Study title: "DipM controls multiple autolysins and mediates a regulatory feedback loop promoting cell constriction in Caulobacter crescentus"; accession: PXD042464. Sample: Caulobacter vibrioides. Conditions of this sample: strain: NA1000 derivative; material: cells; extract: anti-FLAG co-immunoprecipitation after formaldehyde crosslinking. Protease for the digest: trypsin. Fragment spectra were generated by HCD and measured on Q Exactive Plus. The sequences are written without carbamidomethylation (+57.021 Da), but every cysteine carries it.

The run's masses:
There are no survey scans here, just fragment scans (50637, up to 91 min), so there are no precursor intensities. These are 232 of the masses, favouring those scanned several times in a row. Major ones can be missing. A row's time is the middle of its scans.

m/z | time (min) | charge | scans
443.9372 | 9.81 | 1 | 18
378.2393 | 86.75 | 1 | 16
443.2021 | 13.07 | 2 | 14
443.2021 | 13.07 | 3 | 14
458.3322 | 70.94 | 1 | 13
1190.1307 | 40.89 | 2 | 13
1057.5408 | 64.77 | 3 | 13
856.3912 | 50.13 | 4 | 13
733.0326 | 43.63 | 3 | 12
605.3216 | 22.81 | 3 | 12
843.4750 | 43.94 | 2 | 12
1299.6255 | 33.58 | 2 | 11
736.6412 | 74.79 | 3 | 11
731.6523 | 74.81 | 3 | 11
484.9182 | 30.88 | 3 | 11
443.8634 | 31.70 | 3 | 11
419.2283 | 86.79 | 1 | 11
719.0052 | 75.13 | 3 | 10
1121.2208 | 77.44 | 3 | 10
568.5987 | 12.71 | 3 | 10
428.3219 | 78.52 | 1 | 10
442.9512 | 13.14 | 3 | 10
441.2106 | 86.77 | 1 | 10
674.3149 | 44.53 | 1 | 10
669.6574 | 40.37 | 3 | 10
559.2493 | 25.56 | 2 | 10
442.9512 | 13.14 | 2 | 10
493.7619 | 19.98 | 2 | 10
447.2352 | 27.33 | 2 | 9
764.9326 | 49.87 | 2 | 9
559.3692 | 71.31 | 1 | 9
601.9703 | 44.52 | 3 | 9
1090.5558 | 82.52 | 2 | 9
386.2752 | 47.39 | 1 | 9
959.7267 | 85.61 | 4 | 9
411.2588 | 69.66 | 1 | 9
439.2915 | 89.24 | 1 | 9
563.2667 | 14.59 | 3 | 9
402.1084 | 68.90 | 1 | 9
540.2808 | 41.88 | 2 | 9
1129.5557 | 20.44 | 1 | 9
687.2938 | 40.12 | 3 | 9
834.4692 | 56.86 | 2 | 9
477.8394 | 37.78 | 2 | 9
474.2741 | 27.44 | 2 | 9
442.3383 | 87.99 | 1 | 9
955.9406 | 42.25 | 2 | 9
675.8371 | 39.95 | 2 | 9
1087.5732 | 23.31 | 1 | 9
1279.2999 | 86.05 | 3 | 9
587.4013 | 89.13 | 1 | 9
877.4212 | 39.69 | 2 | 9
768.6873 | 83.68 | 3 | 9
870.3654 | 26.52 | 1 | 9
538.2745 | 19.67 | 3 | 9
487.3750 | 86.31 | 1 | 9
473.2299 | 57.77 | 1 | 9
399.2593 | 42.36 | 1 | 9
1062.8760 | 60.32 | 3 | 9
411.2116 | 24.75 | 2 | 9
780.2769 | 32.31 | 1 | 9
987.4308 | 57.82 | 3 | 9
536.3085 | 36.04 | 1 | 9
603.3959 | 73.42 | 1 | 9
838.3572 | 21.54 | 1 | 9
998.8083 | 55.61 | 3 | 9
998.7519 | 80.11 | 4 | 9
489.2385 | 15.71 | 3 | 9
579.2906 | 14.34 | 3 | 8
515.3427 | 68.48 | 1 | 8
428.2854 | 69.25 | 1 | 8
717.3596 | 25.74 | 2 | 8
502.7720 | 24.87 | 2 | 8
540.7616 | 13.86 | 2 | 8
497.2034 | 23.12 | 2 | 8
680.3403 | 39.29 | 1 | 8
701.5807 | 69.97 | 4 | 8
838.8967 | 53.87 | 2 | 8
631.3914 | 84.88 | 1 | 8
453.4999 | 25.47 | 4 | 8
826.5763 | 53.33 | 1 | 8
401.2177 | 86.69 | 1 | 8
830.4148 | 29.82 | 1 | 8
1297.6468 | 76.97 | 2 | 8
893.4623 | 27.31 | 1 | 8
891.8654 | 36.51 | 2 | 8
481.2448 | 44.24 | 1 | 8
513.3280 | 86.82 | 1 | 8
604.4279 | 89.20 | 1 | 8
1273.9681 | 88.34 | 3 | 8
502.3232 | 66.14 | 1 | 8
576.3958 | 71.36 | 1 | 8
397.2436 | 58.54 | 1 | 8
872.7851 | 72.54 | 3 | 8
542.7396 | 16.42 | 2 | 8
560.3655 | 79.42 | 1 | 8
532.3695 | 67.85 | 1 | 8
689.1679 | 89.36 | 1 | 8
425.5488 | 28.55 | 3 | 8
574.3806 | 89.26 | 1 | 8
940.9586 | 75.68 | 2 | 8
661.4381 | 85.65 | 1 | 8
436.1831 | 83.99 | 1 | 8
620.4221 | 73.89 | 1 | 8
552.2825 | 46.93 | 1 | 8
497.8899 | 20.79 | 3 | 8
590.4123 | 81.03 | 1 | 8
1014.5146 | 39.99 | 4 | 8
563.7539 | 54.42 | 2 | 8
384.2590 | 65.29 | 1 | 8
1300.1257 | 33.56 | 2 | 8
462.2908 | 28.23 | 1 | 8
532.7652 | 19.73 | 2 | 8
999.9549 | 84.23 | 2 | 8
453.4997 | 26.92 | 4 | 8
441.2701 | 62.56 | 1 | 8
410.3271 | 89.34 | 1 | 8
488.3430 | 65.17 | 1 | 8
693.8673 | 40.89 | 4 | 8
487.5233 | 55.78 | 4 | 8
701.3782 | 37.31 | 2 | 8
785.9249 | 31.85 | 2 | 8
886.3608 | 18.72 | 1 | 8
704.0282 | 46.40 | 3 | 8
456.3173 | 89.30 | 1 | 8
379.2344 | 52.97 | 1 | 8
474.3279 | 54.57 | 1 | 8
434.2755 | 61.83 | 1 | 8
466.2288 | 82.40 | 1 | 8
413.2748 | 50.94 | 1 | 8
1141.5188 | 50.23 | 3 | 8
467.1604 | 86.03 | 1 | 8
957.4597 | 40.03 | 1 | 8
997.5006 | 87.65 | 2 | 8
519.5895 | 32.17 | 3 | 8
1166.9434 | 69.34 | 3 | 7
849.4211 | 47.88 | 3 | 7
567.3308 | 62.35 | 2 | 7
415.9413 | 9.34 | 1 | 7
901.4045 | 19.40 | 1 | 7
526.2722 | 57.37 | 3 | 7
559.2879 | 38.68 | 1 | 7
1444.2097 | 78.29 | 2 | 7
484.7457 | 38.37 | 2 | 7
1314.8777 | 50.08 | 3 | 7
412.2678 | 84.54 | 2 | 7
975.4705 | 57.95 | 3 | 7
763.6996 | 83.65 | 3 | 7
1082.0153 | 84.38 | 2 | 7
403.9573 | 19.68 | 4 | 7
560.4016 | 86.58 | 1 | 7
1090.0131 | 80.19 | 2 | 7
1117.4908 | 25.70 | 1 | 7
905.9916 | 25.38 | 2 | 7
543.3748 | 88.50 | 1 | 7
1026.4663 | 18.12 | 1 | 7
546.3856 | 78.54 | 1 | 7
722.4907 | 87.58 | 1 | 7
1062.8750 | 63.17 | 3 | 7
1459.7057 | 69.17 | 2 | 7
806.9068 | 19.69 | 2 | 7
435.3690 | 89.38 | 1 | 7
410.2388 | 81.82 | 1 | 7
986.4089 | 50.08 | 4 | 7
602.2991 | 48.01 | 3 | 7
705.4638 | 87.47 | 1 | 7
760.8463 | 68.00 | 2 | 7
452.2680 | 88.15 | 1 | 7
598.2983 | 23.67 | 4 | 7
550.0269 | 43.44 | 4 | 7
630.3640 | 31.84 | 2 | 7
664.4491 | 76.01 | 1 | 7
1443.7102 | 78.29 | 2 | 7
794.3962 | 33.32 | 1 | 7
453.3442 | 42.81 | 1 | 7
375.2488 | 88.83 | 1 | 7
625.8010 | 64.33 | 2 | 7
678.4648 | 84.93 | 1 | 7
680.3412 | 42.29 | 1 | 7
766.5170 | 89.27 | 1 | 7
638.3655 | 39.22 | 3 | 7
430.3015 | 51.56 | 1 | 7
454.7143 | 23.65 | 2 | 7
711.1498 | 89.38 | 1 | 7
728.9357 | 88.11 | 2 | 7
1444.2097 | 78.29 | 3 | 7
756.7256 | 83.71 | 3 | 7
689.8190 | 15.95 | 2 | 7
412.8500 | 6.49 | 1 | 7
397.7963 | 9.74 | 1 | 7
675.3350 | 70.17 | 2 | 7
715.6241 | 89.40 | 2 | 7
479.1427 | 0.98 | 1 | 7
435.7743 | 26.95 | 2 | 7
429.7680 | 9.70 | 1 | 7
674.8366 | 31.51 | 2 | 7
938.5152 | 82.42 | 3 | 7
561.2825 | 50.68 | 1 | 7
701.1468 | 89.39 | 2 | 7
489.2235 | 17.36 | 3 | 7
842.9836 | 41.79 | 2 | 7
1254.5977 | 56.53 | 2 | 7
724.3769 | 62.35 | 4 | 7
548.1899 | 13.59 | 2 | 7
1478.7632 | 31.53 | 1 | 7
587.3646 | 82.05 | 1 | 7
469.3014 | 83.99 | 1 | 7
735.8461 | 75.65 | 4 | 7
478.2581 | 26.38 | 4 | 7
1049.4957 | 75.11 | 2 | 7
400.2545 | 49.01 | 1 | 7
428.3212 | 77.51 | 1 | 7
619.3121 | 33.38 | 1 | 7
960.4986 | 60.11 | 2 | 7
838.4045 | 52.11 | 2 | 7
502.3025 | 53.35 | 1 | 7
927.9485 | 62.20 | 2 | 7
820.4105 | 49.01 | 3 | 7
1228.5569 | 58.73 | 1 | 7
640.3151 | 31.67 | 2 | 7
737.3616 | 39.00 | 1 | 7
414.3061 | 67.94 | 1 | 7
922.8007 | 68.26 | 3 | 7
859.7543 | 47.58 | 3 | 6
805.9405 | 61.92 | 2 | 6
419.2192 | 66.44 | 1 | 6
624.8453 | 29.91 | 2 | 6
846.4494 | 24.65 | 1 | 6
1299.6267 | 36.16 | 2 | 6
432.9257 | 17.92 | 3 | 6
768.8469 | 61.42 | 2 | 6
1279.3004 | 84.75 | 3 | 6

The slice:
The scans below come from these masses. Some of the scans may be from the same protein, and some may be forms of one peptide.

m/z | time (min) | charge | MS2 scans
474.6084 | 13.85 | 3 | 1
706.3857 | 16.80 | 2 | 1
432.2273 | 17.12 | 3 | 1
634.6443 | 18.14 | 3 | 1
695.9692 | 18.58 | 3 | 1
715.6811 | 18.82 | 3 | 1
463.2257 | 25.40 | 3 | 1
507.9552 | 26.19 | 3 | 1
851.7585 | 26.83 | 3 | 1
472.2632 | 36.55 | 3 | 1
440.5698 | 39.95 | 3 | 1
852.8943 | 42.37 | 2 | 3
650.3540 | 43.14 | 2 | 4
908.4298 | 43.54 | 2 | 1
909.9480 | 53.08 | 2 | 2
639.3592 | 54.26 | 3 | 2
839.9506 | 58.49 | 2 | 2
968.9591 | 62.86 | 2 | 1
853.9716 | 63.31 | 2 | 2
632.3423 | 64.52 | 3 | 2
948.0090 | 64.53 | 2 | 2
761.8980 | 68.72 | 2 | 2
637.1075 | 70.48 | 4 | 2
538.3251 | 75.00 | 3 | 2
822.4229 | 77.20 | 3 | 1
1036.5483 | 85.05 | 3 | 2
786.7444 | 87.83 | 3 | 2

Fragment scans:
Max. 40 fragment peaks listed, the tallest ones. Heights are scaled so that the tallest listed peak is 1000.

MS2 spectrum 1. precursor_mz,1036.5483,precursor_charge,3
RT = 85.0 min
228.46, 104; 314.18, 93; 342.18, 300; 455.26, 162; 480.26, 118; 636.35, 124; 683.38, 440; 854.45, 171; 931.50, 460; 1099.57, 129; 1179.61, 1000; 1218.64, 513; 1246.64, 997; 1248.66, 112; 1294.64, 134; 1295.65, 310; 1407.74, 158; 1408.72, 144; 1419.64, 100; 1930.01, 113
Fragment assignments: y4 = 480.26 | y6 +GV = 636.35 | y8 +FA = 854.45 | y11 +PID = 1179.61 | y12 +D = 1294.64 | y17++ = 931.50 | b11 = 1099.57 | b12 +F = 1246.64 | a12 = 1218.64 | int FPP = 342.18 | int PPFL = 455.26 | int PPFLID = 683.38
Likeliest peptide: RLISDVTAEGGFPPFLIDPIDFAGVYAAR
Chance of being right: 90%
From: Protein-export protein SecB (secB, B8GW20)

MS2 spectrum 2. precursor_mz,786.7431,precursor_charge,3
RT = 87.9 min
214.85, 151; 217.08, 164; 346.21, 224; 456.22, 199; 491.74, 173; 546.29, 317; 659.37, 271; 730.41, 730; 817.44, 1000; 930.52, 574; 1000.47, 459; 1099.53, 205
Fragment assignments: y4 = 346.21 | y6 +AE = 546.29 | y7 +L = 659.37 | y8 +A = 730.41 | y9 +S = 817.44 | y10 +I = 930.52 | b10 = 1000.47 | b11 +V = 1099.53 | b9-H2O++ = 456.22 | b10-H2O++ = 491.74 | int DT = 217.08
Likeliest peptide: GRDAAELDTAVSELISALAEAGAK
Chance of being right: 90%
From: Competence/damage-inducible protein CinA (CCNA_02756, A0A0H3CBF9)

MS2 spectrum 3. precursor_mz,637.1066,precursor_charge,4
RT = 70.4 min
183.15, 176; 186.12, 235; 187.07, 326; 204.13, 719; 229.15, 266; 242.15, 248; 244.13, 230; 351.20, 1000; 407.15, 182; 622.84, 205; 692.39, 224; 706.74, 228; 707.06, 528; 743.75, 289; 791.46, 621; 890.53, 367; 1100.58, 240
Fragment assignments: y2 +GK = 204.13 | y3 +F = 351.20 | y6 +DLI = 692.39 | y7 +V = 791.46 | y8 +V = 890.53 | y19+++ = 706.74 | b2 +AD = 187.07 | y2-H2O = 186.12 | y11-H2O++ = 622.84 | int LQ = 242.15 | int DK = 244.13
Likeliest peptide: ADLQAALRAPIYEDKVVDLIFGK
Chance of being right: 90%
From: Trigger factor (tig, B8GX17)

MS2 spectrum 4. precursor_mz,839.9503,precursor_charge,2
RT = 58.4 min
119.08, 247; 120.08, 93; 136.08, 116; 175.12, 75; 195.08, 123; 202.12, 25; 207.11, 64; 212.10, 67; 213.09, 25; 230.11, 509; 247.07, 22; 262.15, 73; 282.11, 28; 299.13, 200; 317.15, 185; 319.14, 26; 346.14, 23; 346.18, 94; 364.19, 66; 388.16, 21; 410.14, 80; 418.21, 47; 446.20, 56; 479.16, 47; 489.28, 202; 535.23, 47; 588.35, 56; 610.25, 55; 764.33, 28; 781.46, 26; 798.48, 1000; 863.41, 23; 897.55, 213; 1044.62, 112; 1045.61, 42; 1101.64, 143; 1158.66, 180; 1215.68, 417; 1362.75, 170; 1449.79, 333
Fragment assignments: y1 +R = 175.12 | y2 +S = 262.15 | y5 +GAV = 489.28 | y6 +V = 588.35 | y8 +PL = 798.48 | y9 +V = 897.55 | y10 +F = 1044.62 | y11 +G = 1101.64 | y12 +G = 1158.66 | y13 +G = 1215.68 | y14 +F = 1362.75 | y15 +S = 1449.79 | b2 +TQ = 230.11 | b3 +S = 317.15 | y8-NH3 = 781.46 | b2-H2O = 212.10 | b2-NH3 = 213.09 | b3-H2O = 299.13 | b4-H2O = 446.20 | b8-H2O = 764.33 | b9-H2O = 863.41 | a2 = 202.12 | int FGGG = 319.14 | imm F = 120.08
Likeliest peptide: TQSFGGGFVPLVGAVSR
Chance of being right: 99%
From: CsgG-related curli protein (CCNA_01766, A0A0H3C7C9)

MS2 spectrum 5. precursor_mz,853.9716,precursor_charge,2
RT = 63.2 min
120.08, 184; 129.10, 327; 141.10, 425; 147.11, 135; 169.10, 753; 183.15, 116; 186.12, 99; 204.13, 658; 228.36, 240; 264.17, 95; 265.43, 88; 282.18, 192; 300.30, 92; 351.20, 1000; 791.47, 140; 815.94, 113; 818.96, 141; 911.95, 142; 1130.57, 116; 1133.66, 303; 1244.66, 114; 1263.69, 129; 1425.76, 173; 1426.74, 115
Against scan 3, the neutral mass is about 838.47 Da lighter. Recurring here: that scan's y2, y3 and y7.
Fragment assignments: y1 +K = 147.11 | y2 +G = 204.13 | y3 +F = 351.20 | y7 = 791.47 | y10 +DKV = 1133.66 | y12 +YE = 1425.76 | b2 +AP = 169.10 | b3 +I = 282.18 | b10 = 1130.57 | y1-H2O = 129.10 | y2-H2O = 186.12 | b3-H2O = 264.17 | a2 = 141.10 | imm F = 120.08
Likeliest peptide: APIYEDKVVDLIFGK
Chance of being right: 99%
From: Trigger factor (tig, B8GX17)

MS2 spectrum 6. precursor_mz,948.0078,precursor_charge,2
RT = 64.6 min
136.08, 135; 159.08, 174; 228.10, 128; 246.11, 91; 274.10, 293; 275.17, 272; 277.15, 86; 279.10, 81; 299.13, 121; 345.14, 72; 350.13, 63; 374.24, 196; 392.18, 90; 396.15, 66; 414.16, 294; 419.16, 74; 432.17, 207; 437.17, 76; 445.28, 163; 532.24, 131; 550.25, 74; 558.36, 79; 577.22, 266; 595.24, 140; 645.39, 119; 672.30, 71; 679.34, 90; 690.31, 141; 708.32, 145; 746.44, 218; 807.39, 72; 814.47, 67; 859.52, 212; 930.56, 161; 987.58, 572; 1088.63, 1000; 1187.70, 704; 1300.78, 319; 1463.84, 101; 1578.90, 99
Fragment assignments: y3 +GAK = 275.17 | y4 +V = 374.24 | y5 +A = 445.28 | y6 +L = 558.36 | y7 +S = 645.39 | y8 +T = 746.44 | y9 +I = 859.52 | y10 +A = 930.56 | y11 +G = 987.58 | y12 +T = 1088.63 | y13 +V = 1187.70 | y14 +L = 1300.78 | y15 +Y = 1463.84 | b2 +SA = 159.08 | b3 +S = 246.11 | b5 +AD = 432.17 | b6 +Y = 595.24 | b7 +L = 708.32 | b8 +V = 807.39 | b3-H2O = 228.10 | b4-H2O = 299.13 | b5-H2O = 414.16 | b6-H2O = 577.22 | b7-H2O = 690.31 | int SAD = 274.10 | int YL = 277.15 | int DY = 279.10 | int ASAD = 345.14 | int ADY = 350.13 | int DYL = 392.18 | int SADY = 437.17 | imm Y = 136.08
Likeliest peptide: SASADYLVTGAITSLAVGAK
Chance of being right: 99%
From: CsgG-related curli protein (CCNA_01766, A0A0H3C7C9)

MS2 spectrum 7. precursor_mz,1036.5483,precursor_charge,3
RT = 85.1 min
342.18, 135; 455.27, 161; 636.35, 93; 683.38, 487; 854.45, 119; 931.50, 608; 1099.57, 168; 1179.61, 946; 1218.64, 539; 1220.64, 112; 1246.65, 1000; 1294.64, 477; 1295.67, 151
Same precursor as scan 1 and at about the same time. Shared peaks include that scan's b11, b12, y6, y8, y11, y12 and y17++.
Fragment assignments: y6 = 636.35 | y8 +FA = 854.45 | y11 +PID = 1179.61 | y12 +D = 1294.64 | y17++ = 931.50 | b11 = 1099.57 | b12 +F = 1246.65 | a12 = 1218.64 | int FPP = 342.18 | int PPFL = 455.27 | int PPFLID = 683.38
Likeliest peptide: RLISDVTAEGGFPPFLIDPIDFAGVYAAR
Chance of being right: 60%
From: Protein-export protein SecB (secB, B8GW20), if the peptide is right

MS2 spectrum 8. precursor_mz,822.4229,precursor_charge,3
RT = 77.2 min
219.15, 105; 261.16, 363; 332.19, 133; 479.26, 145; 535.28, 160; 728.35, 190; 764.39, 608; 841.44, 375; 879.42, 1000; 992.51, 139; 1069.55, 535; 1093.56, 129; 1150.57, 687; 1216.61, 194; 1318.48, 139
Fragment assignments: y3 +GGK = 261.16 | y4 +A = 332.19 | y5 +F = 479.26 | y8 +GVE = 764.39 | y9 +D = 879.42 | y10 +I = 992.51 | y11 +T = 1093.56 | y12 +G = 1150.57 | b7 = 728.35 | b8 +L = 841.44 | b10 +ID = 1069.55 | b10++ = 535.28 | b11 +F = 1216.61
Likeliest peptide: AKDGDQLLIDFVGTIDGVEFAGGK
Chance of being right: 99%
From: Trigger factor (tig, B8GX17)

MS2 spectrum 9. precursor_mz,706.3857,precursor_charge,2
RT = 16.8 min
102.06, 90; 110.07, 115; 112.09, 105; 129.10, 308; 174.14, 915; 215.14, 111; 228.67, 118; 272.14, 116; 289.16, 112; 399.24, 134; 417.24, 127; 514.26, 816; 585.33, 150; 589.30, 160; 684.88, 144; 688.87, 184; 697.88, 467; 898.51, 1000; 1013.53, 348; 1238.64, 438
Fragment assignments: nothing assigned
Likeliest peptide: no confident match

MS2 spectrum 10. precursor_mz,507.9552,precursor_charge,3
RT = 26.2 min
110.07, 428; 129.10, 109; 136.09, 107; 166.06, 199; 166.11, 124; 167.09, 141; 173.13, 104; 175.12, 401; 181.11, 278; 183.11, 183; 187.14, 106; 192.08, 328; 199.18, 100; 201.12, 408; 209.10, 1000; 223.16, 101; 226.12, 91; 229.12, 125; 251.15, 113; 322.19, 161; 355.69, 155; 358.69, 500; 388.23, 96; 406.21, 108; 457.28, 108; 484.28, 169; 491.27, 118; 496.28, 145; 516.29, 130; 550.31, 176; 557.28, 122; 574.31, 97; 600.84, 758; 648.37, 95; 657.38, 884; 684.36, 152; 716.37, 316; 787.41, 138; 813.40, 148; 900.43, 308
Fragment assignments: y1 +R = 175.12 | y2++ +R = 166.11 | y5 +GGE = 574.31 | y8++ +LLI = 457.28 | y10++ +GE = 550.31 | y11++ +T = 600.84 | y12++ +L = 657.38 | y13+++ +H = 484.28 | b2 +AH = 209.10 | b3 +L = 322.19 | y5-NH3 = 557.28 | y12-H2O++ = 648.37 | a2 = 181.11 | int HL-CO = 223.16 | int HL = 251.15 | imm H = 110.07
Likeliest peptide: AHLTGELLIGGERR
Chance of being right: 99%
From: 2,5-dioxovalerate dehydrogenase (CCNA_02881, A0A0H3CBS0)

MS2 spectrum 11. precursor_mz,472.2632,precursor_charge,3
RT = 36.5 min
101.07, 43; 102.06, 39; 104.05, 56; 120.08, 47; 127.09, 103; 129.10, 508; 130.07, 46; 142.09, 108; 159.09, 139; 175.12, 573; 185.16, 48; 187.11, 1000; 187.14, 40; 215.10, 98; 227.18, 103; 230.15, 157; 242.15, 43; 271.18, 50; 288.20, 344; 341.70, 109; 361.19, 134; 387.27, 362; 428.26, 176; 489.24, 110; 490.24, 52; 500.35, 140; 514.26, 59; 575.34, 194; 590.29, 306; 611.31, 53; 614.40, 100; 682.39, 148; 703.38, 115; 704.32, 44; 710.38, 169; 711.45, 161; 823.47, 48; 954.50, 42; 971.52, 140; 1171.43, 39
Fragment assignments: y1 +R = 175.12 | y2 +I = 288.20 | y3 +V = 387.27 | y4 +L = 500.35 | y5 +N = 614.40 | y6 +P = 711.45 | y8 +ME = 971.52 | b2 +DV = 215.10 | b6 = 704.32 | y2-NH3 = 271.18 | y7-NH3 = 823.47 | y8-NH3 = 954.50 | a2 = 187.11 | int TK = 230.15 | int TKM = 361.19 | int TKME = 490.24 | imm E = 102.06 | imm M = 104.05
Likeliest peptide: DVTKMEPNLVIR
Chance of being right: 99%
From: LacI-family transcriptional regulator (CCNA_01556, A0A0H3C7Q7)

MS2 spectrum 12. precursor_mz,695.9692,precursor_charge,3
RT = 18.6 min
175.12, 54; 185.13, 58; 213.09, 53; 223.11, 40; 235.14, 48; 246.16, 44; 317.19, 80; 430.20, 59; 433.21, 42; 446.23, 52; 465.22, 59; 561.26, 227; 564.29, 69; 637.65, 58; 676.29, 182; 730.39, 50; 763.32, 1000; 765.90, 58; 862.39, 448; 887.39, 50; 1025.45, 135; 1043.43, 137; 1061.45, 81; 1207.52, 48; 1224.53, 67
Fragment assignments: y1 +R = 175.12 | y2 +A = 246.16 | y3 +A = 317.19 | y4 +E = 446.23 | y5 +D = 561.26 | y6 +D = 676.29 | y7 +S = 763.32 | y8 +V = 862.39 | y9 +Y = 1025.45 | b5 = 465.22 | b6 +V = 564.29 | b8 +YC = 887.39 | b10 +SS = 1061.45 | b10-H2O = 1043.43
Likeliest peptide: VGNGHVYCSSYVSDDEAAR
Chance of being right: 99%
From: Tryptophan halogenase (CCNA_02896, A0A0H3CBS9)

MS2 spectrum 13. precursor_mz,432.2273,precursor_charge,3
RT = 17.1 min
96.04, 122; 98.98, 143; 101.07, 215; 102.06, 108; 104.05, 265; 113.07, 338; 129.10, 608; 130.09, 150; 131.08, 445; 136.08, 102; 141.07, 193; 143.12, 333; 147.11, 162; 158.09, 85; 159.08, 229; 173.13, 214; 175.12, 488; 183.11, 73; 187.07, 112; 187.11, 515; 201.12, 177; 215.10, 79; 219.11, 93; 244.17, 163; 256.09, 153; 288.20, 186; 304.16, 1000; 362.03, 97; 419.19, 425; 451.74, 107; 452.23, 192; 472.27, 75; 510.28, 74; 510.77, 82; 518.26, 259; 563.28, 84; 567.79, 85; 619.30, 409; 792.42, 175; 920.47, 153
Fragment assignments: y1 +R = 175.12 | y2 +E = 304.16 | y3 +D = 419.19 | y4 +V = 518.26 | y5 +T = 619.30 | b5 = 563.28 | y1-NH3 = 158.09 | imm E = 102.06 | imm M = 104.05
Likeliest peptide: MKTTTLTVDER
Chance of being right: 98%
From: chorismate mutase (CCNA_01173, A0A0H3C6N4)

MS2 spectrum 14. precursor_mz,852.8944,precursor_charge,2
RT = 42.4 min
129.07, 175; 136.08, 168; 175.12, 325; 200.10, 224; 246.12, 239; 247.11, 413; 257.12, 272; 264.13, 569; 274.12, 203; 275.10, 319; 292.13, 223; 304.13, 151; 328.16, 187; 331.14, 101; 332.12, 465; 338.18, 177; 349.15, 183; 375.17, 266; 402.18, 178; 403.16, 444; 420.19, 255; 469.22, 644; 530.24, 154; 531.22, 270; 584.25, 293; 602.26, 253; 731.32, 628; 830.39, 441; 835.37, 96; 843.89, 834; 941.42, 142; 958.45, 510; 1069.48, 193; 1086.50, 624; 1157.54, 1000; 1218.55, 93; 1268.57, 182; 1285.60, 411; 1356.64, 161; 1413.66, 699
Fragment assignments: y1 +R = 175.12 | y2 +Y = 338.18 | y3 +M = 469.22 | y4 +D = 584.25 | y5 +F = 731.32 | y6 +V = 830.39 | y7 +Q = 958.45 | y8 +Q = 1086.50 | y9 +A = 1157.54 | y10 +Q = 1285.60 | y11 +A = 1356.64 | y12 +G = 1413.66 | b2 +QY = 292.13 | b3 +G = 349.15 | b4 +A = 420.19 | y7-NH3 = 941.42 | y8-NH3 = 1069.48 | y10-NH3 = 1268.57 | b2-H2O = 274.12 | b2-NH3 = 275.10 | b3-H2O = 331.14 | b3-NH3 = 332.12 | b4-H2O = 402.18 | b4-NH3 = 403.16 | b5-H2O = 530.24 | b5-NH3 = 531.22 | b6-NH3 = 602.26 | b11-H2O = 1218.55 | a2 = 264.13 | parent-H2O++ = 843.89 | int GA = 129.07 | int AQ = 200.10 | int QQ = 257.12 | int QAQ = 328.16 | imm Y = 136.08
Likeliest peptide: QYGAQAQQVFDMYR
Chance of being right: 99%
From: Trigger factor (tig, B8GX17)

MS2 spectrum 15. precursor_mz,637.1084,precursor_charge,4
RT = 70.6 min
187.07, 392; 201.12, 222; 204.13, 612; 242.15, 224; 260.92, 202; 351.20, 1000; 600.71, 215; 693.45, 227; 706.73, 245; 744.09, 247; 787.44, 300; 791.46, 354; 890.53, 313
Same precursor as scan 3 and at about the same time. Shared peaks include scan 3's b2, y2, y3, y7, y8 and y19+++.
Fragment assignments: y2 +GK = 204.13 | y3 +F = 351.20 | y7 = 791.46 | y8 +V = 890.53 | y19+++ = 706.73 | b2 +AD = 187.07 | int LQ = 242.15
Likeliest peptide: ADLQAALRAPIYEDKVVDLIFGK
Chance of being right: 90%
From: Trigger factor (tig, B8GX17)

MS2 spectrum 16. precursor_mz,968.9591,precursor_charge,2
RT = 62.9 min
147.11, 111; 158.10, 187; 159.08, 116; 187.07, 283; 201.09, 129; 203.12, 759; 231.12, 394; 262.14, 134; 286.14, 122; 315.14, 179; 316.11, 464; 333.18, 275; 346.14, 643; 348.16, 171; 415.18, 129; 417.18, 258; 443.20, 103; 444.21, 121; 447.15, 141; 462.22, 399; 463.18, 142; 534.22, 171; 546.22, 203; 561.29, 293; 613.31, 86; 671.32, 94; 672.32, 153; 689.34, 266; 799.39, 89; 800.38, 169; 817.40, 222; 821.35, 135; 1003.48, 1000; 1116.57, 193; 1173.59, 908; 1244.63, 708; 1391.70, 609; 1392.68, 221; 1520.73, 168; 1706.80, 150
Fragment assignments: y1 +K = 147.11 | y2 +D = 262.14 | y3 +A = 333.18 | y4 +E = 462.22 | y5 +V = 561.29 | y6 +Q = 689.34 | y7 +Q = 817.40 | y8 +W = 1003.48 | y9 +I = 1116.57 | y10 +G = 1173.59 | y11 +A = 1244.63 | y12 +F = 1391.70 | y13 +E = 1520.73 | y15 +DA = 1706.80 | b2 +MV = 231.12 | b3 +D = 346.14 | b4 +A = 417.18 | b5 +E = 546.22 | b8 +FAG = 821.35 | y4-H2O = 444.21 | y6-NH3 = 672.32 | y7-H2O = 799.39 | y7-NH3 = 800.38 | a2 = 203.12 | int DA-CO = 159.08 | int DA = 187.07 | int AE = 201.09 | int VDA = 286.14 | int WQ = 315.14 | int DAE = 316.11 | int AEF = 348.16 | int VDAE = 415.18 | int WQQ = 443.20 | int DAEF = 463.18
Likeliest peptide: MVDAEFAGIWQQVEADK
Chance of being right: 99%
From: Trigger factor (tig, B8GX17)

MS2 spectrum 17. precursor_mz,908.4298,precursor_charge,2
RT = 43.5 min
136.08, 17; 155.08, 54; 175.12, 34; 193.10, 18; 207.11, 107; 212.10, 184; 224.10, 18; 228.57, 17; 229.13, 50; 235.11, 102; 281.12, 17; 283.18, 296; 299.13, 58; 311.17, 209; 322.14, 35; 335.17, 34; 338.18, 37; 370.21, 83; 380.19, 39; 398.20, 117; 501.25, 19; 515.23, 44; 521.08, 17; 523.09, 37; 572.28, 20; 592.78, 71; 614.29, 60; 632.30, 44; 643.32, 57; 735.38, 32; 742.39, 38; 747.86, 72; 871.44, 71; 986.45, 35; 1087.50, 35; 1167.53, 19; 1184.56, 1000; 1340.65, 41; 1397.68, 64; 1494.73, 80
Fragment assignments: y1 +R = 175.12 | y2 +Y = 338.18 | y3 +Y = 501.25 | y4 +A = 572.28 | y5 +A = 643.32 | y6 +V = 742.39 | y7 +E = 871.44 | y8 +D = 986.45 | y9 +T = 1087.50 | y10 +P = 1184.56 | y10++ = 592.78 | y12 +GV = 1340.65 | y13 +G = 1397.68 | y14 +P = 1494.73 | y14++ = 747.86 | b2 +SF = 235.11 | b3 +S = 322.14 | b7 = 632.30 | y10-NH3 = 1167.53 | b6-H2O = 515.23 | b7-H2O = 614.29 | a2 = 207.11 | int PG = 155.08 | int PGG = 212.10 | int SPGG = 299.13 | int PGGV = 311.17 | imm Y = 136.08
Likeliest peptide: SFSPGGVPTDEVAAYYR
Chance of being right: 99%
From: Old yellow enzyme (OYE)-family NADH:flavin oxidoreductase (CCNA_02213, A0A0H3C8H7)

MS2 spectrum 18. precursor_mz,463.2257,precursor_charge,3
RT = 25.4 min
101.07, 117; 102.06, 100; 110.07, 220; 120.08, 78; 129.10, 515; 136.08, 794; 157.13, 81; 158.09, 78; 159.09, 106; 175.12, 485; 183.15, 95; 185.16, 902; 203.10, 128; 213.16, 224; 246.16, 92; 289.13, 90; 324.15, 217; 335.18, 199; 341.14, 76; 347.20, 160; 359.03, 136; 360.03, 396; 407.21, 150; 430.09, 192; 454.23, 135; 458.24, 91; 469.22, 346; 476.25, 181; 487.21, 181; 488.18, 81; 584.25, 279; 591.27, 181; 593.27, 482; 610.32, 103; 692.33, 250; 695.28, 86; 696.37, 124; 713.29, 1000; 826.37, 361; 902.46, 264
Fragment assignments: nothing assigned
Likeliest peptide: none found

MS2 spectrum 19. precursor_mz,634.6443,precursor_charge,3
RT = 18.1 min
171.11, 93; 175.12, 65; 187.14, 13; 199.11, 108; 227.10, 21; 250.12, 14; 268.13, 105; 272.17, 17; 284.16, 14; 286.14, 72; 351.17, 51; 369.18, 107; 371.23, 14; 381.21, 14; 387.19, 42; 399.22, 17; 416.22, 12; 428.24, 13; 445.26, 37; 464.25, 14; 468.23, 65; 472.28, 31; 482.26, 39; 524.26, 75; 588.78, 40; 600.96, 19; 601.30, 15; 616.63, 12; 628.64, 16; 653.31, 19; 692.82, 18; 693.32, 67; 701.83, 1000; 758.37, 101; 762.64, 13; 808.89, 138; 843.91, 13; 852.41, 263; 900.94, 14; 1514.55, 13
Fragment assignments: y1 +R = 175.12 | y4 +GGR = 445.26 | y8++ = 416.22 | y10++ +SE = 524.26 | y11++ +E = 588.78 | y12++ +E = 653.31 | y13++ +P = 701.83 | y14++ +I = 758.37 | y15++ +T = 808.89 | y16++ +S = 852.41 | y17++ +P = 900.94 | y17+++ = 600.96 | b2 +TP = 199.11 | b3 +S = 286.14 | b4 +T = 387.19 | y4-NH3 = 428.24 | y13-H2O++ = 692.82 | y13-NH3++ = 693.32 | y16-NH3++ = 843.91 | b3-H2O = 268.13 | b4-H2O = 369.18 | b5-H2O = 482.26 | a2 = 171.11 | parent-H2O+++ = 628.64 | int PE = 227.10 | int PSTI = 399.22
Likeliest peptide: TPSTIPEESETGVEGGRR
Chance of being right: 99%
From: LacI-family transcriptional regulator (CCNA_01556, A0A0H3C7Q7)

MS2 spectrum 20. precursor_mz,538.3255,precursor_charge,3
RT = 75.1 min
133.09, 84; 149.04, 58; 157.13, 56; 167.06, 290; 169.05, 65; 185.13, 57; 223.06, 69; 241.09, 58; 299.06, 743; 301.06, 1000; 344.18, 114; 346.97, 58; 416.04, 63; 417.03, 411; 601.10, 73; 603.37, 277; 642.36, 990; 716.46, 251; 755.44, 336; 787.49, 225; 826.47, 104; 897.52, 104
Fragment assignments: y5 = 603.37 | y6 +L = 716.46 | y7 +A = 787.49 | b6 = 642.36 | b7 +L = 755.44 | b8 +A = 826.47 | b9 +A = 897.52 | int LA-CO = 157.13 | int LA = 185.13 | int LTE = 344.18
Likeliest peptide: RLGLSDLAALTELLK
Chance of being right: 90%
From: Trigger factor (tig, B8GX17)

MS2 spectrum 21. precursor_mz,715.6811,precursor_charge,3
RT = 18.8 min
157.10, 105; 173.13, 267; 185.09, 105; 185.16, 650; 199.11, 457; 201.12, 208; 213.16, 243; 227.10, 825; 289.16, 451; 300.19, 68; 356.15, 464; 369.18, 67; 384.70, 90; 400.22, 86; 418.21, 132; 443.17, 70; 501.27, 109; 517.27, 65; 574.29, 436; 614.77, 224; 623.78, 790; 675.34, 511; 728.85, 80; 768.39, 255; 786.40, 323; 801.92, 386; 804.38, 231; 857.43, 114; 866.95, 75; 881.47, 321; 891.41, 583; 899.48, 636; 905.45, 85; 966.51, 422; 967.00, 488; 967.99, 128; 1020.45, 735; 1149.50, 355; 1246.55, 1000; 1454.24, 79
Fragment assignments: y3 +GGR = 289.16 | y4 +E = 418.21 | y5 +V = 517.27 | y6 +G = 574.29 | y7 +T = 675.34 | y8 +E = 804.38 | y9 +S = 891.41 | y10 +E = 1020.45 | y11 +E = 1149.50 | y12 +P = 1246.55 | y12++ = 623.78 | b2 +SP = 185.09 | b4 +SK = 400.22 | b5 +T = 501.27 | b8 +PST = 786.40 | b9 +I = 899.48 | y12-H2O++ = 614.77 | b8-H2O = 768.39 | b8-H2O++ = 384.70 | b9-H2O = 881.47 | a2 = 157.10 | int TP = 199.11 | int PE = 227.10 | int PEE = 356.15
Likeliest peptide: SPSKTPSTIPEESETGVEGGR
Chance of being right: 99%
From: LacI-family transcriptional regulator (CCNA_01556, A0A0H3C7Q7)

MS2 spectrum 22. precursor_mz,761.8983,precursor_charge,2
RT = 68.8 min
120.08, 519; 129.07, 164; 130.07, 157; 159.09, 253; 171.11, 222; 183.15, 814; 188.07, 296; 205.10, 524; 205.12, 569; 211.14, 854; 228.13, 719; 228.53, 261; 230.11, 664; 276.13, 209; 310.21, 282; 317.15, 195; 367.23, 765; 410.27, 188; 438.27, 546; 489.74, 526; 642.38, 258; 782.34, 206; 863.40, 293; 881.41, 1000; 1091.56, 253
Compared with scan 4, the neutral mass is about 156.10 Da lighter. Shared peaks include scan 4's b2 and b3. Moved by the same mass: that scan's y8 to 642.38 (y7 here).
Fragment assignments: y2 +VS = 205.12 | y7 = 642.38 | b2 +TQ = 230.11 | b3 +S = 317.15 | b8 = 782.34 | b9 +V = 881.41 | b11 +PL = 1091.56 | b9-H2O = 863.40 | int VGA = 228.13 | int VPL = 310.21 | int PLVG = 367.23 | int PLVGA = 438.27 | imm F = 120.08
Likeliest peptide: TQSFGGGFVPLVGAVS
Chance of being right: 90%
From: CsgG-related curli protein (CCNA_01766, A0A0H3C7C9)

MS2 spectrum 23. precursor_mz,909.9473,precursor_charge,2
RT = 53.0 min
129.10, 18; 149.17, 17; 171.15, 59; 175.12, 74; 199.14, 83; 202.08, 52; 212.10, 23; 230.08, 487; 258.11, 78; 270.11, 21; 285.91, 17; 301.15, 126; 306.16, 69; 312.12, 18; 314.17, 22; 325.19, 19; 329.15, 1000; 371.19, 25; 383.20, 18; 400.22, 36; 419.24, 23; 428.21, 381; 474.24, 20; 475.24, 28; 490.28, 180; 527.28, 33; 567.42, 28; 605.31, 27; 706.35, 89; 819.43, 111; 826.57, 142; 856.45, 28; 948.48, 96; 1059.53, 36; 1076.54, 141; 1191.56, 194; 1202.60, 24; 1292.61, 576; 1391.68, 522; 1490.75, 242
Fragment assignments: y1 +R = 175.12 | y2 +M = 306.16 | y3 +I = 419.24 | y4 +A = 490.28 | y5 +D = 605.31 | y6 +T = 706.35 | y7 +L = 819.43 | y8 +E = 948.48 | y9 +Q = 1076.54 | y10 +D = 1191.56 | y11 +T = 1292.61 | y12 +V = 1391.68 | y13 +V = 1490.75 | b2 +ND = 230.08 | b3 +V = 329.15 | b4 +V = 428.21 | b5 +V = 527.28 | b3-NH3 = 312.12 | a2 = 202.08 | a3 = 301.15 | a4 = 400.22 | int VV-CO = 171.15 | int VV = 199.14 | int QE = 258.11 | int DVV = 314.17 | int QEL = 371.19
Likeliest peptide: NDVVVTDQELTDAIMR
Chance of being right: 99%
From: Trigger factor (tig, B8GX17)

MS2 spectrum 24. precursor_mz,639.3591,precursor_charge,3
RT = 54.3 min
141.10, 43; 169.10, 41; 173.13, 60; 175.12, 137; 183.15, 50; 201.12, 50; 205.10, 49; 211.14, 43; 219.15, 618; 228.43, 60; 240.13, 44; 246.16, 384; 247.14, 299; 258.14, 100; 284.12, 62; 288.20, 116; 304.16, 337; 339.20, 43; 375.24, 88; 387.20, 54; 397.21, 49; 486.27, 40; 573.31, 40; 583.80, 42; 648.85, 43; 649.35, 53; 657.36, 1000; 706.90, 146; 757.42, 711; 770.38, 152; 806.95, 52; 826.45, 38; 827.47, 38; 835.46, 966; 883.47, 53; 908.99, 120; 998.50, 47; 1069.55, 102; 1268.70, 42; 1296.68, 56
Fragment assignments: y1 +R = 175.12 | y2 +A = 246.16 | y10++ = 573.31 | y12++ +PA = 657.36 | y13++ +V = 706.90 | y14++ +T = 757.42 | y15++ +V = 806.95 | y16++ +G = 835.46 | y17++ +F = 908.99 | b2 +VF = 247.14 | b3 +G = 304.16 | y12-NH3 = 1296.68 | y12-NH3++ = 648.85 | y16-H2O++ = 826.45 | b5-H2O = 486.27 | a2 = 219.15 | int PA-CO = 141.10 | int PA = 169.10 | int VT-CO = 173.13 | int VT = 201.12 | int FG = 205.10 | int GVT-H2O = 240.13 | int GVT = 258.14 | y12-NH3++ iso1 = 649.35
Likeliest peptide: VFGVTVPASELATRLEAR
Chance of being right: 99%
From: Trigger factor (tig, B8GX17)

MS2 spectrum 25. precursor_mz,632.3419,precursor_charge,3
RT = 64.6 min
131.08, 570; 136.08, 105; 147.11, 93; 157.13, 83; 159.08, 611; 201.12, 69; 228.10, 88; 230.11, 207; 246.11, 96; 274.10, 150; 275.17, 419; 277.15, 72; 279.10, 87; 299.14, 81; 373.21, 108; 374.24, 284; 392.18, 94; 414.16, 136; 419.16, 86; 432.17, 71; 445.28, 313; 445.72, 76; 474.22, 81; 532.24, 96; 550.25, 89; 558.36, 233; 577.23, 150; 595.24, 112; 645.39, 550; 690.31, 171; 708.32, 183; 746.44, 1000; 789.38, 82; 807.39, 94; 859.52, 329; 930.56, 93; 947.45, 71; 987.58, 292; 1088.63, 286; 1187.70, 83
Same neutral mass as scan 6, at another charge and at about the same time. Recurring here: that scan's y6, y7, y8, y9, y10, y11, y12 and y13.
Fragment assignments: y1 +K = 147.11 | y3 +GA = 275.17 | y4 +V = 374.24 | y5 +A = 445.28 | y6 +L = 558.36 | y7 +S = 645.39 | y8 +T = 746.44 | y9 +I = 859.52 | y10 +A = 930.56 | y11 +G = 987.58 | y12 +T = 1088.63 | y13 +V = 1187.70 | b2 +SA = 159.08 | b3 +S = 246.11 | b5 +AD = 432.17 | b6 +Y = 595.24 | b7 +L = 708.32 | b8 +V = 807.39 | y2-NH3 = 201.12 | b3-H2O = 228.10 | b4-H2O = 299.14 | b5-H2O = 414.16 | b6-H2O = 577.23 | b7-H2O = 690.31 | b8-H2O = 789.38 | b10-H2O = 947.45 | a2 = 131.08 | int ASA = 230.11 | int SAD = 274.10 | int YL = 277.15 | int DY = 279.10 | int AITS = 373.21 | int DYL = 392.18 | imm Y = 136.08
Likeliest peptide: SASADYLVTGAITSLAVGAK
Chance of being right: 99%
From: CsgG-related curli protein (CCNA_01766, A0A0H3C7C9)

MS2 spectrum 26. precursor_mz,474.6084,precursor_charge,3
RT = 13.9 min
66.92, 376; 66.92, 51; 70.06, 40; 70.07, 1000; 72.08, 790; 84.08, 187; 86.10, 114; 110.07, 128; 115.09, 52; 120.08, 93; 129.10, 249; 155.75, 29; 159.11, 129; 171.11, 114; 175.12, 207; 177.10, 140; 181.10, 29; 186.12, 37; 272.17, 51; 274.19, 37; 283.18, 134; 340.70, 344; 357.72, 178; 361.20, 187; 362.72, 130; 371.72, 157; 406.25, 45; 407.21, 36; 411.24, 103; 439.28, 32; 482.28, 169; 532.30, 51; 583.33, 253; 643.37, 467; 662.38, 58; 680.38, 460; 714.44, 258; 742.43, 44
Fragment assignments: y1 +R = 175.12 | y2 +V = 274.19 | y3 +H = 411.24 | y4 +A = 482.28 | y5 +T = 583.33 | y6 +P = 680.38 | y6++ = 340.70 | b3 +GFR = 361.20 | b6 +PGK = 643.37 | b7 +V = 742.43 | b7++ = 371.72 | y6-H2O = 662.38 | b7-H2O++ = 362.72 | a2 = 177.10 | a7 = 714.44 | int GK = 186.12 | int PGK = 283.18 | int PTAH = 407.21 | int RPGK = 439.28 | imm P = 70.07 | imm V = 72.08 | imm K-NH3 = 84.08 | imm H = 110.07 | imm F = 120.08
Likeliest peptide: GFRPGKVPTAHVR
Chance of being right: 99%
From: Trigger factor (tig, B8GX17)

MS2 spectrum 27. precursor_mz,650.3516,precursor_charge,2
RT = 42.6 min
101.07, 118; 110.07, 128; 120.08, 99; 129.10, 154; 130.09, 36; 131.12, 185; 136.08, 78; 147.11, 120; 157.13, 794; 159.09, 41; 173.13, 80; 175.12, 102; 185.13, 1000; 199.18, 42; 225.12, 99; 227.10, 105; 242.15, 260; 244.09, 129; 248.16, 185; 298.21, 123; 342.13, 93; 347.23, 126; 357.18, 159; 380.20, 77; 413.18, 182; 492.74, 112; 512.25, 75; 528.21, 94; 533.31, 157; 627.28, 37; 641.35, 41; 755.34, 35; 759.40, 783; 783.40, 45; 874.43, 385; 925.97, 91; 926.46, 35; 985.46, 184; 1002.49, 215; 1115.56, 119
Fragment assignments: y1 +K = 147.11 | y2 +T = 248.16 | y3 +V = 347.23 | y4 +W = 533.31 | y6 +PE = 759.40 | y6++ = 380.20 | y7 +D = 874.43 | y8 +Q = 1002.49 | y9 +L = 1115.56 | b2 +AL = 185.13 | b3 +L = 298.21 | y1-H2O = 129.10 | y1-NH3 = 130.09 | y8-NH3 = 985.46 | y8-H2O++ = 492.74 | a2 = 157.13 | parent-H2O++ = 641.35 | int PE = 227.10 | int LQ = 242.15 | int QD = 244.09 | int DPE = 342.13 | int LQD = 357.18 | int PEW = 413.18 | int PEWV = 512.25 | int DPEW = 528.21 | imm Q = 101.07 | imm W = 159.09
Likeliest peptide: ALLQDPEWVTK
Chance of being right: 99%
From: Old yellow enzyme (OYE)-family NADH:flavin oxidoreductase (CCNA_02213, A0A0H3C8H7)

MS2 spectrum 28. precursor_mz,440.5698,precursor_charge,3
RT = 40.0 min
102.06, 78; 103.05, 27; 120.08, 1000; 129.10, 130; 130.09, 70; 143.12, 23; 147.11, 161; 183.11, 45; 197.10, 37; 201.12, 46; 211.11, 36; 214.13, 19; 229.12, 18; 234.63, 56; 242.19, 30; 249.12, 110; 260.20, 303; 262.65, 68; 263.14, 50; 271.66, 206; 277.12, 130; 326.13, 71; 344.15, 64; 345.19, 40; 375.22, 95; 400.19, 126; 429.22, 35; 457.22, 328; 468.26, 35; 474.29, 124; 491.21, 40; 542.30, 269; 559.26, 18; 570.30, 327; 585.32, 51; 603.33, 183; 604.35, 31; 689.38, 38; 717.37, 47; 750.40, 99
Fragment assignments: y1 +K = 147.11 | y2 +L = 260.20 | y3 +D = 375.22 | y4 +V = 474.29 | y5 +E = 603.33 | y6 +F = 750.40 | b2 +GR = 214.13 | b4 +AD = 400.19 | b5 +G = 457.22 | b6 +L = 570.30 | b7 +F = 717.37 | y1-H2O = 129.10 | y1-NH3 = 130.09 | y2-H2O = 242.19 | y5-H2O = 585.32 | b2-NH3 = 197.10 | a5 = 429.22 | a6 = 542.30 | int EV-CO = 201.12 | int EV-H2O = 211.11 | int EV = 229.12 | int FE-CO = 249.12 | int FE = 277.12 | int EVD-H2O = 326.13 | int EVD = 344.15 | int FEVD = 491.21 | imm E = 102.06 | imm F = 120.08
Likeliest peptide: GRADGLFEVDLK
Chance of being right: 99%
From: Protein-export protein SecB (secB, B8GW20)

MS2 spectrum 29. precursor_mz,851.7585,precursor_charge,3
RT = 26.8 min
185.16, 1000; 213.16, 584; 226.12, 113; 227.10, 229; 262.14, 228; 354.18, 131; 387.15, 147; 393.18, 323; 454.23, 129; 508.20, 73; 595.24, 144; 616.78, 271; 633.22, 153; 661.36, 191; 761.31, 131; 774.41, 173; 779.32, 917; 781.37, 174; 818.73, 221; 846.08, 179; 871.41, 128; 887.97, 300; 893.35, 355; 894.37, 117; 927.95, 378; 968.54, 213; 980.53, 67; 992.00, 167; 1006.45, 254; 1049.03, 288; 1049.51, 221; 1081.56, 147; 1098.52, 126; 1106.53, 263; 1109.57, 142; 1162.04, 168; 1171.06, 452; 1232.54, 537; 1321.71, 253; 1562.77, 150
Fragment assignments: y2 +DK = 262.14 | y3 +M = 393.18 | y4 +D = 508.20 | y5 +S = 595.24 | y7 +PS = 779.32 | y9 +LN = 1006.45 | y11 +PE = 1232.54 | y11++ = 616.78 | y16++ = 871.41 | y17++ +L = 927.95 | y18++ +K = 992.00 | y19++ +N = 1049.03 | y20++ +D = 1106.53 | y21++ +E = 1171.06 | y22+++ +L = 818.73 | b2 +VL = 213.16 | b8 = 968.54 | b12 = 1321.71 | b12++ = 661.36 | b14++ +PE = 774.41 | b16++ +LN = 887.97 | y7-H2O = 761.31 | y21-H2O++ = 1162.04 | a2 = 185.16 | parent-NH3+++ = 846.08 | int QP = 226.12 | int PE = 227.10 | int PAGQ = 354.18 | int PSSD = 387.15 | int PELN = 454.23 | int PSSDMD = 633.22
Likeliest peptide: VLEDNKLRPAGQPELNPSSDMDK
Chance of being right: 99%
From: Trigger factor (tig, B8GX17)

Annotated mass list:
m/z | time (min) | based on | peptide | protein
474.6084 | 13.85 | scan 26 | GFRPGKVPTAHVR | tig
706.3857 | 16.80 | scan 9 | unlabelled | -
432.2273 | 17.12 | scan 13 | MKTTTLTVDER | chorismate mutase (A0A0H3C6N4)
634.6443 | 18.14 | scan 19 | TPSTIPEESETGVEGGRR | LacI-family transcriptional regulator (A0A0H3C7Q7)
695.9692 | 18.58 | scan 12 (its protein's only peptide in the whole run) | VGNGHVYCSSYVSDDEAAR | Tryptophan halogenase (A0A0H3CBS9) (rests on one peptide)
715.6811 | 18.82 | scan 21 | SPSKTPSTIPEESETGVEGGR | LacI-family transcriptional regulator (A0A0H3C7Q7)
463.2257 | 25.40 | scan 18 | unlabelled | -
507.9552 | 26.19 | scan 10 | AHLTGELLIGGERR | 2,5-dioxovalerate dehydrogenase (A0A0H3CBS0)
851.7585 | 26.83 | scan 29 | VLEDNKLRPAGQPELNPSSDMDK | tig
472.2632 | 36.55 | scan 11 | DVTKMEPNLVIR | LacI-family transcriptional regulator (A0A0H3C7Q7)
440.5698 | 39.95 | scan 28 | GRADGLFEVDLK | secB
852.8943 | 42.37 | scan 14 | QYGAQAQQVFDMYR | tig
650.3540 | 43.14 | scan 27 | ALLQDPEWVTK | Old yellow enzyme (OYE)-family NADH:flavin oxidoreductase (A0A0H3C8H7)
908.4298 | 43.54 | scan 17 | SFSPGGVPTDEVAAYYR | Old yellow enzyme (OYE)-family NADH:flavin oxidoreductase (A0A0H3C8H7)
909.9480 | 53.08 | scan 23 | NDVVVTDQELTDAIMR | tig
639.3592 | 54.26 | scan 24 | VFGVTVPASELATRLEAR | tig
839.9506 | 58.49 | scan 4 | TQSFGGGFVPLVGAVSR | CsgG-related curli protein (A0A0H3C7C9)
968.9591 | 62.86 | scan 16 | MVDAEFAGIWQQVEADK | tig
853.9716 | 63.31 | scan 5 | APIYEDKVVDLIFGK | tig
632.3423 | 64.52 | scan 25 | SASADYLVTGAITSLAVGAK | CsgG-related curli protein (A0A0H3C7C9)
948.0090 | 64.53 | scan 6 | SASADYLVTGAITSLAVGAK | CsgG-related curli protein (A0A0H3C7C9)
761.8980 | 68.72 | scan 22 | TQSFGGGFVPLVGAVS | CsgG-related curli protein (A0A0H3C7C9)
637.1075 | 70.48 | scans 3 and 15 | ADLQAALRAPIYEDKVVDLIFGK | tig
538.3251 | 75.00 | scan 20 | RLGLSDLAALTELLK | tig
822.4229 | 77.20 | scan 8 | AKDGDQLLIDFVGTIDGVEFAGGK | tig
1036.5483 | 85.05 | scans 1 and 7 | RLISDVTAEGGFPPFLIDPIDFAGVYAAR | secB
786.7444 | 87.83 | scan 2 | GRDAAELDTAVSELISALAEAGAK | Competence/damage-inducible protein CinA (A0A0H3CBF9)

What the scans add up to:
- Scans 1 and 28: 2 peptides of Protein-export protein SecB (secB, B8GW20). These scans cover residues 61-72 and 123-151 of its 163 residues. Scan 7 may belong here too.
- Scans 3, 5, 8, 14, 15, 16, 20, 23, 24, 26 and 29: 10 peptides of Trigger factor (tig, B8GX17). These scans cover residues 14-31, 43-55, 78-100, 166-189, 263-277, 312-328, 370-385, 389-402 and 405-427 of its 452 residues.
- Scans 4, 6, 22 and 25: 3 peptides of CsgG-related curli protein (CCNA_01766, A0A0H3C7C9). These scans cover residues 131-167 of its 261 residues.
- Scans 11, 19 and 21: 3 peptides of LacI-family transcriptional regulator (CCNA_01556, A0A0H3C7Q7). These scans cover residues 2-23 and 338-349 of its 357 residues.
- Scans 17 and 27: 2 peptides of Old yellow enzyme (OYE)-family NADH:flavin oxidoreductase (CCNA_02213, A0A0H3C8H7). These scans cover residues 29-45 and 332-342 of its 363 residues.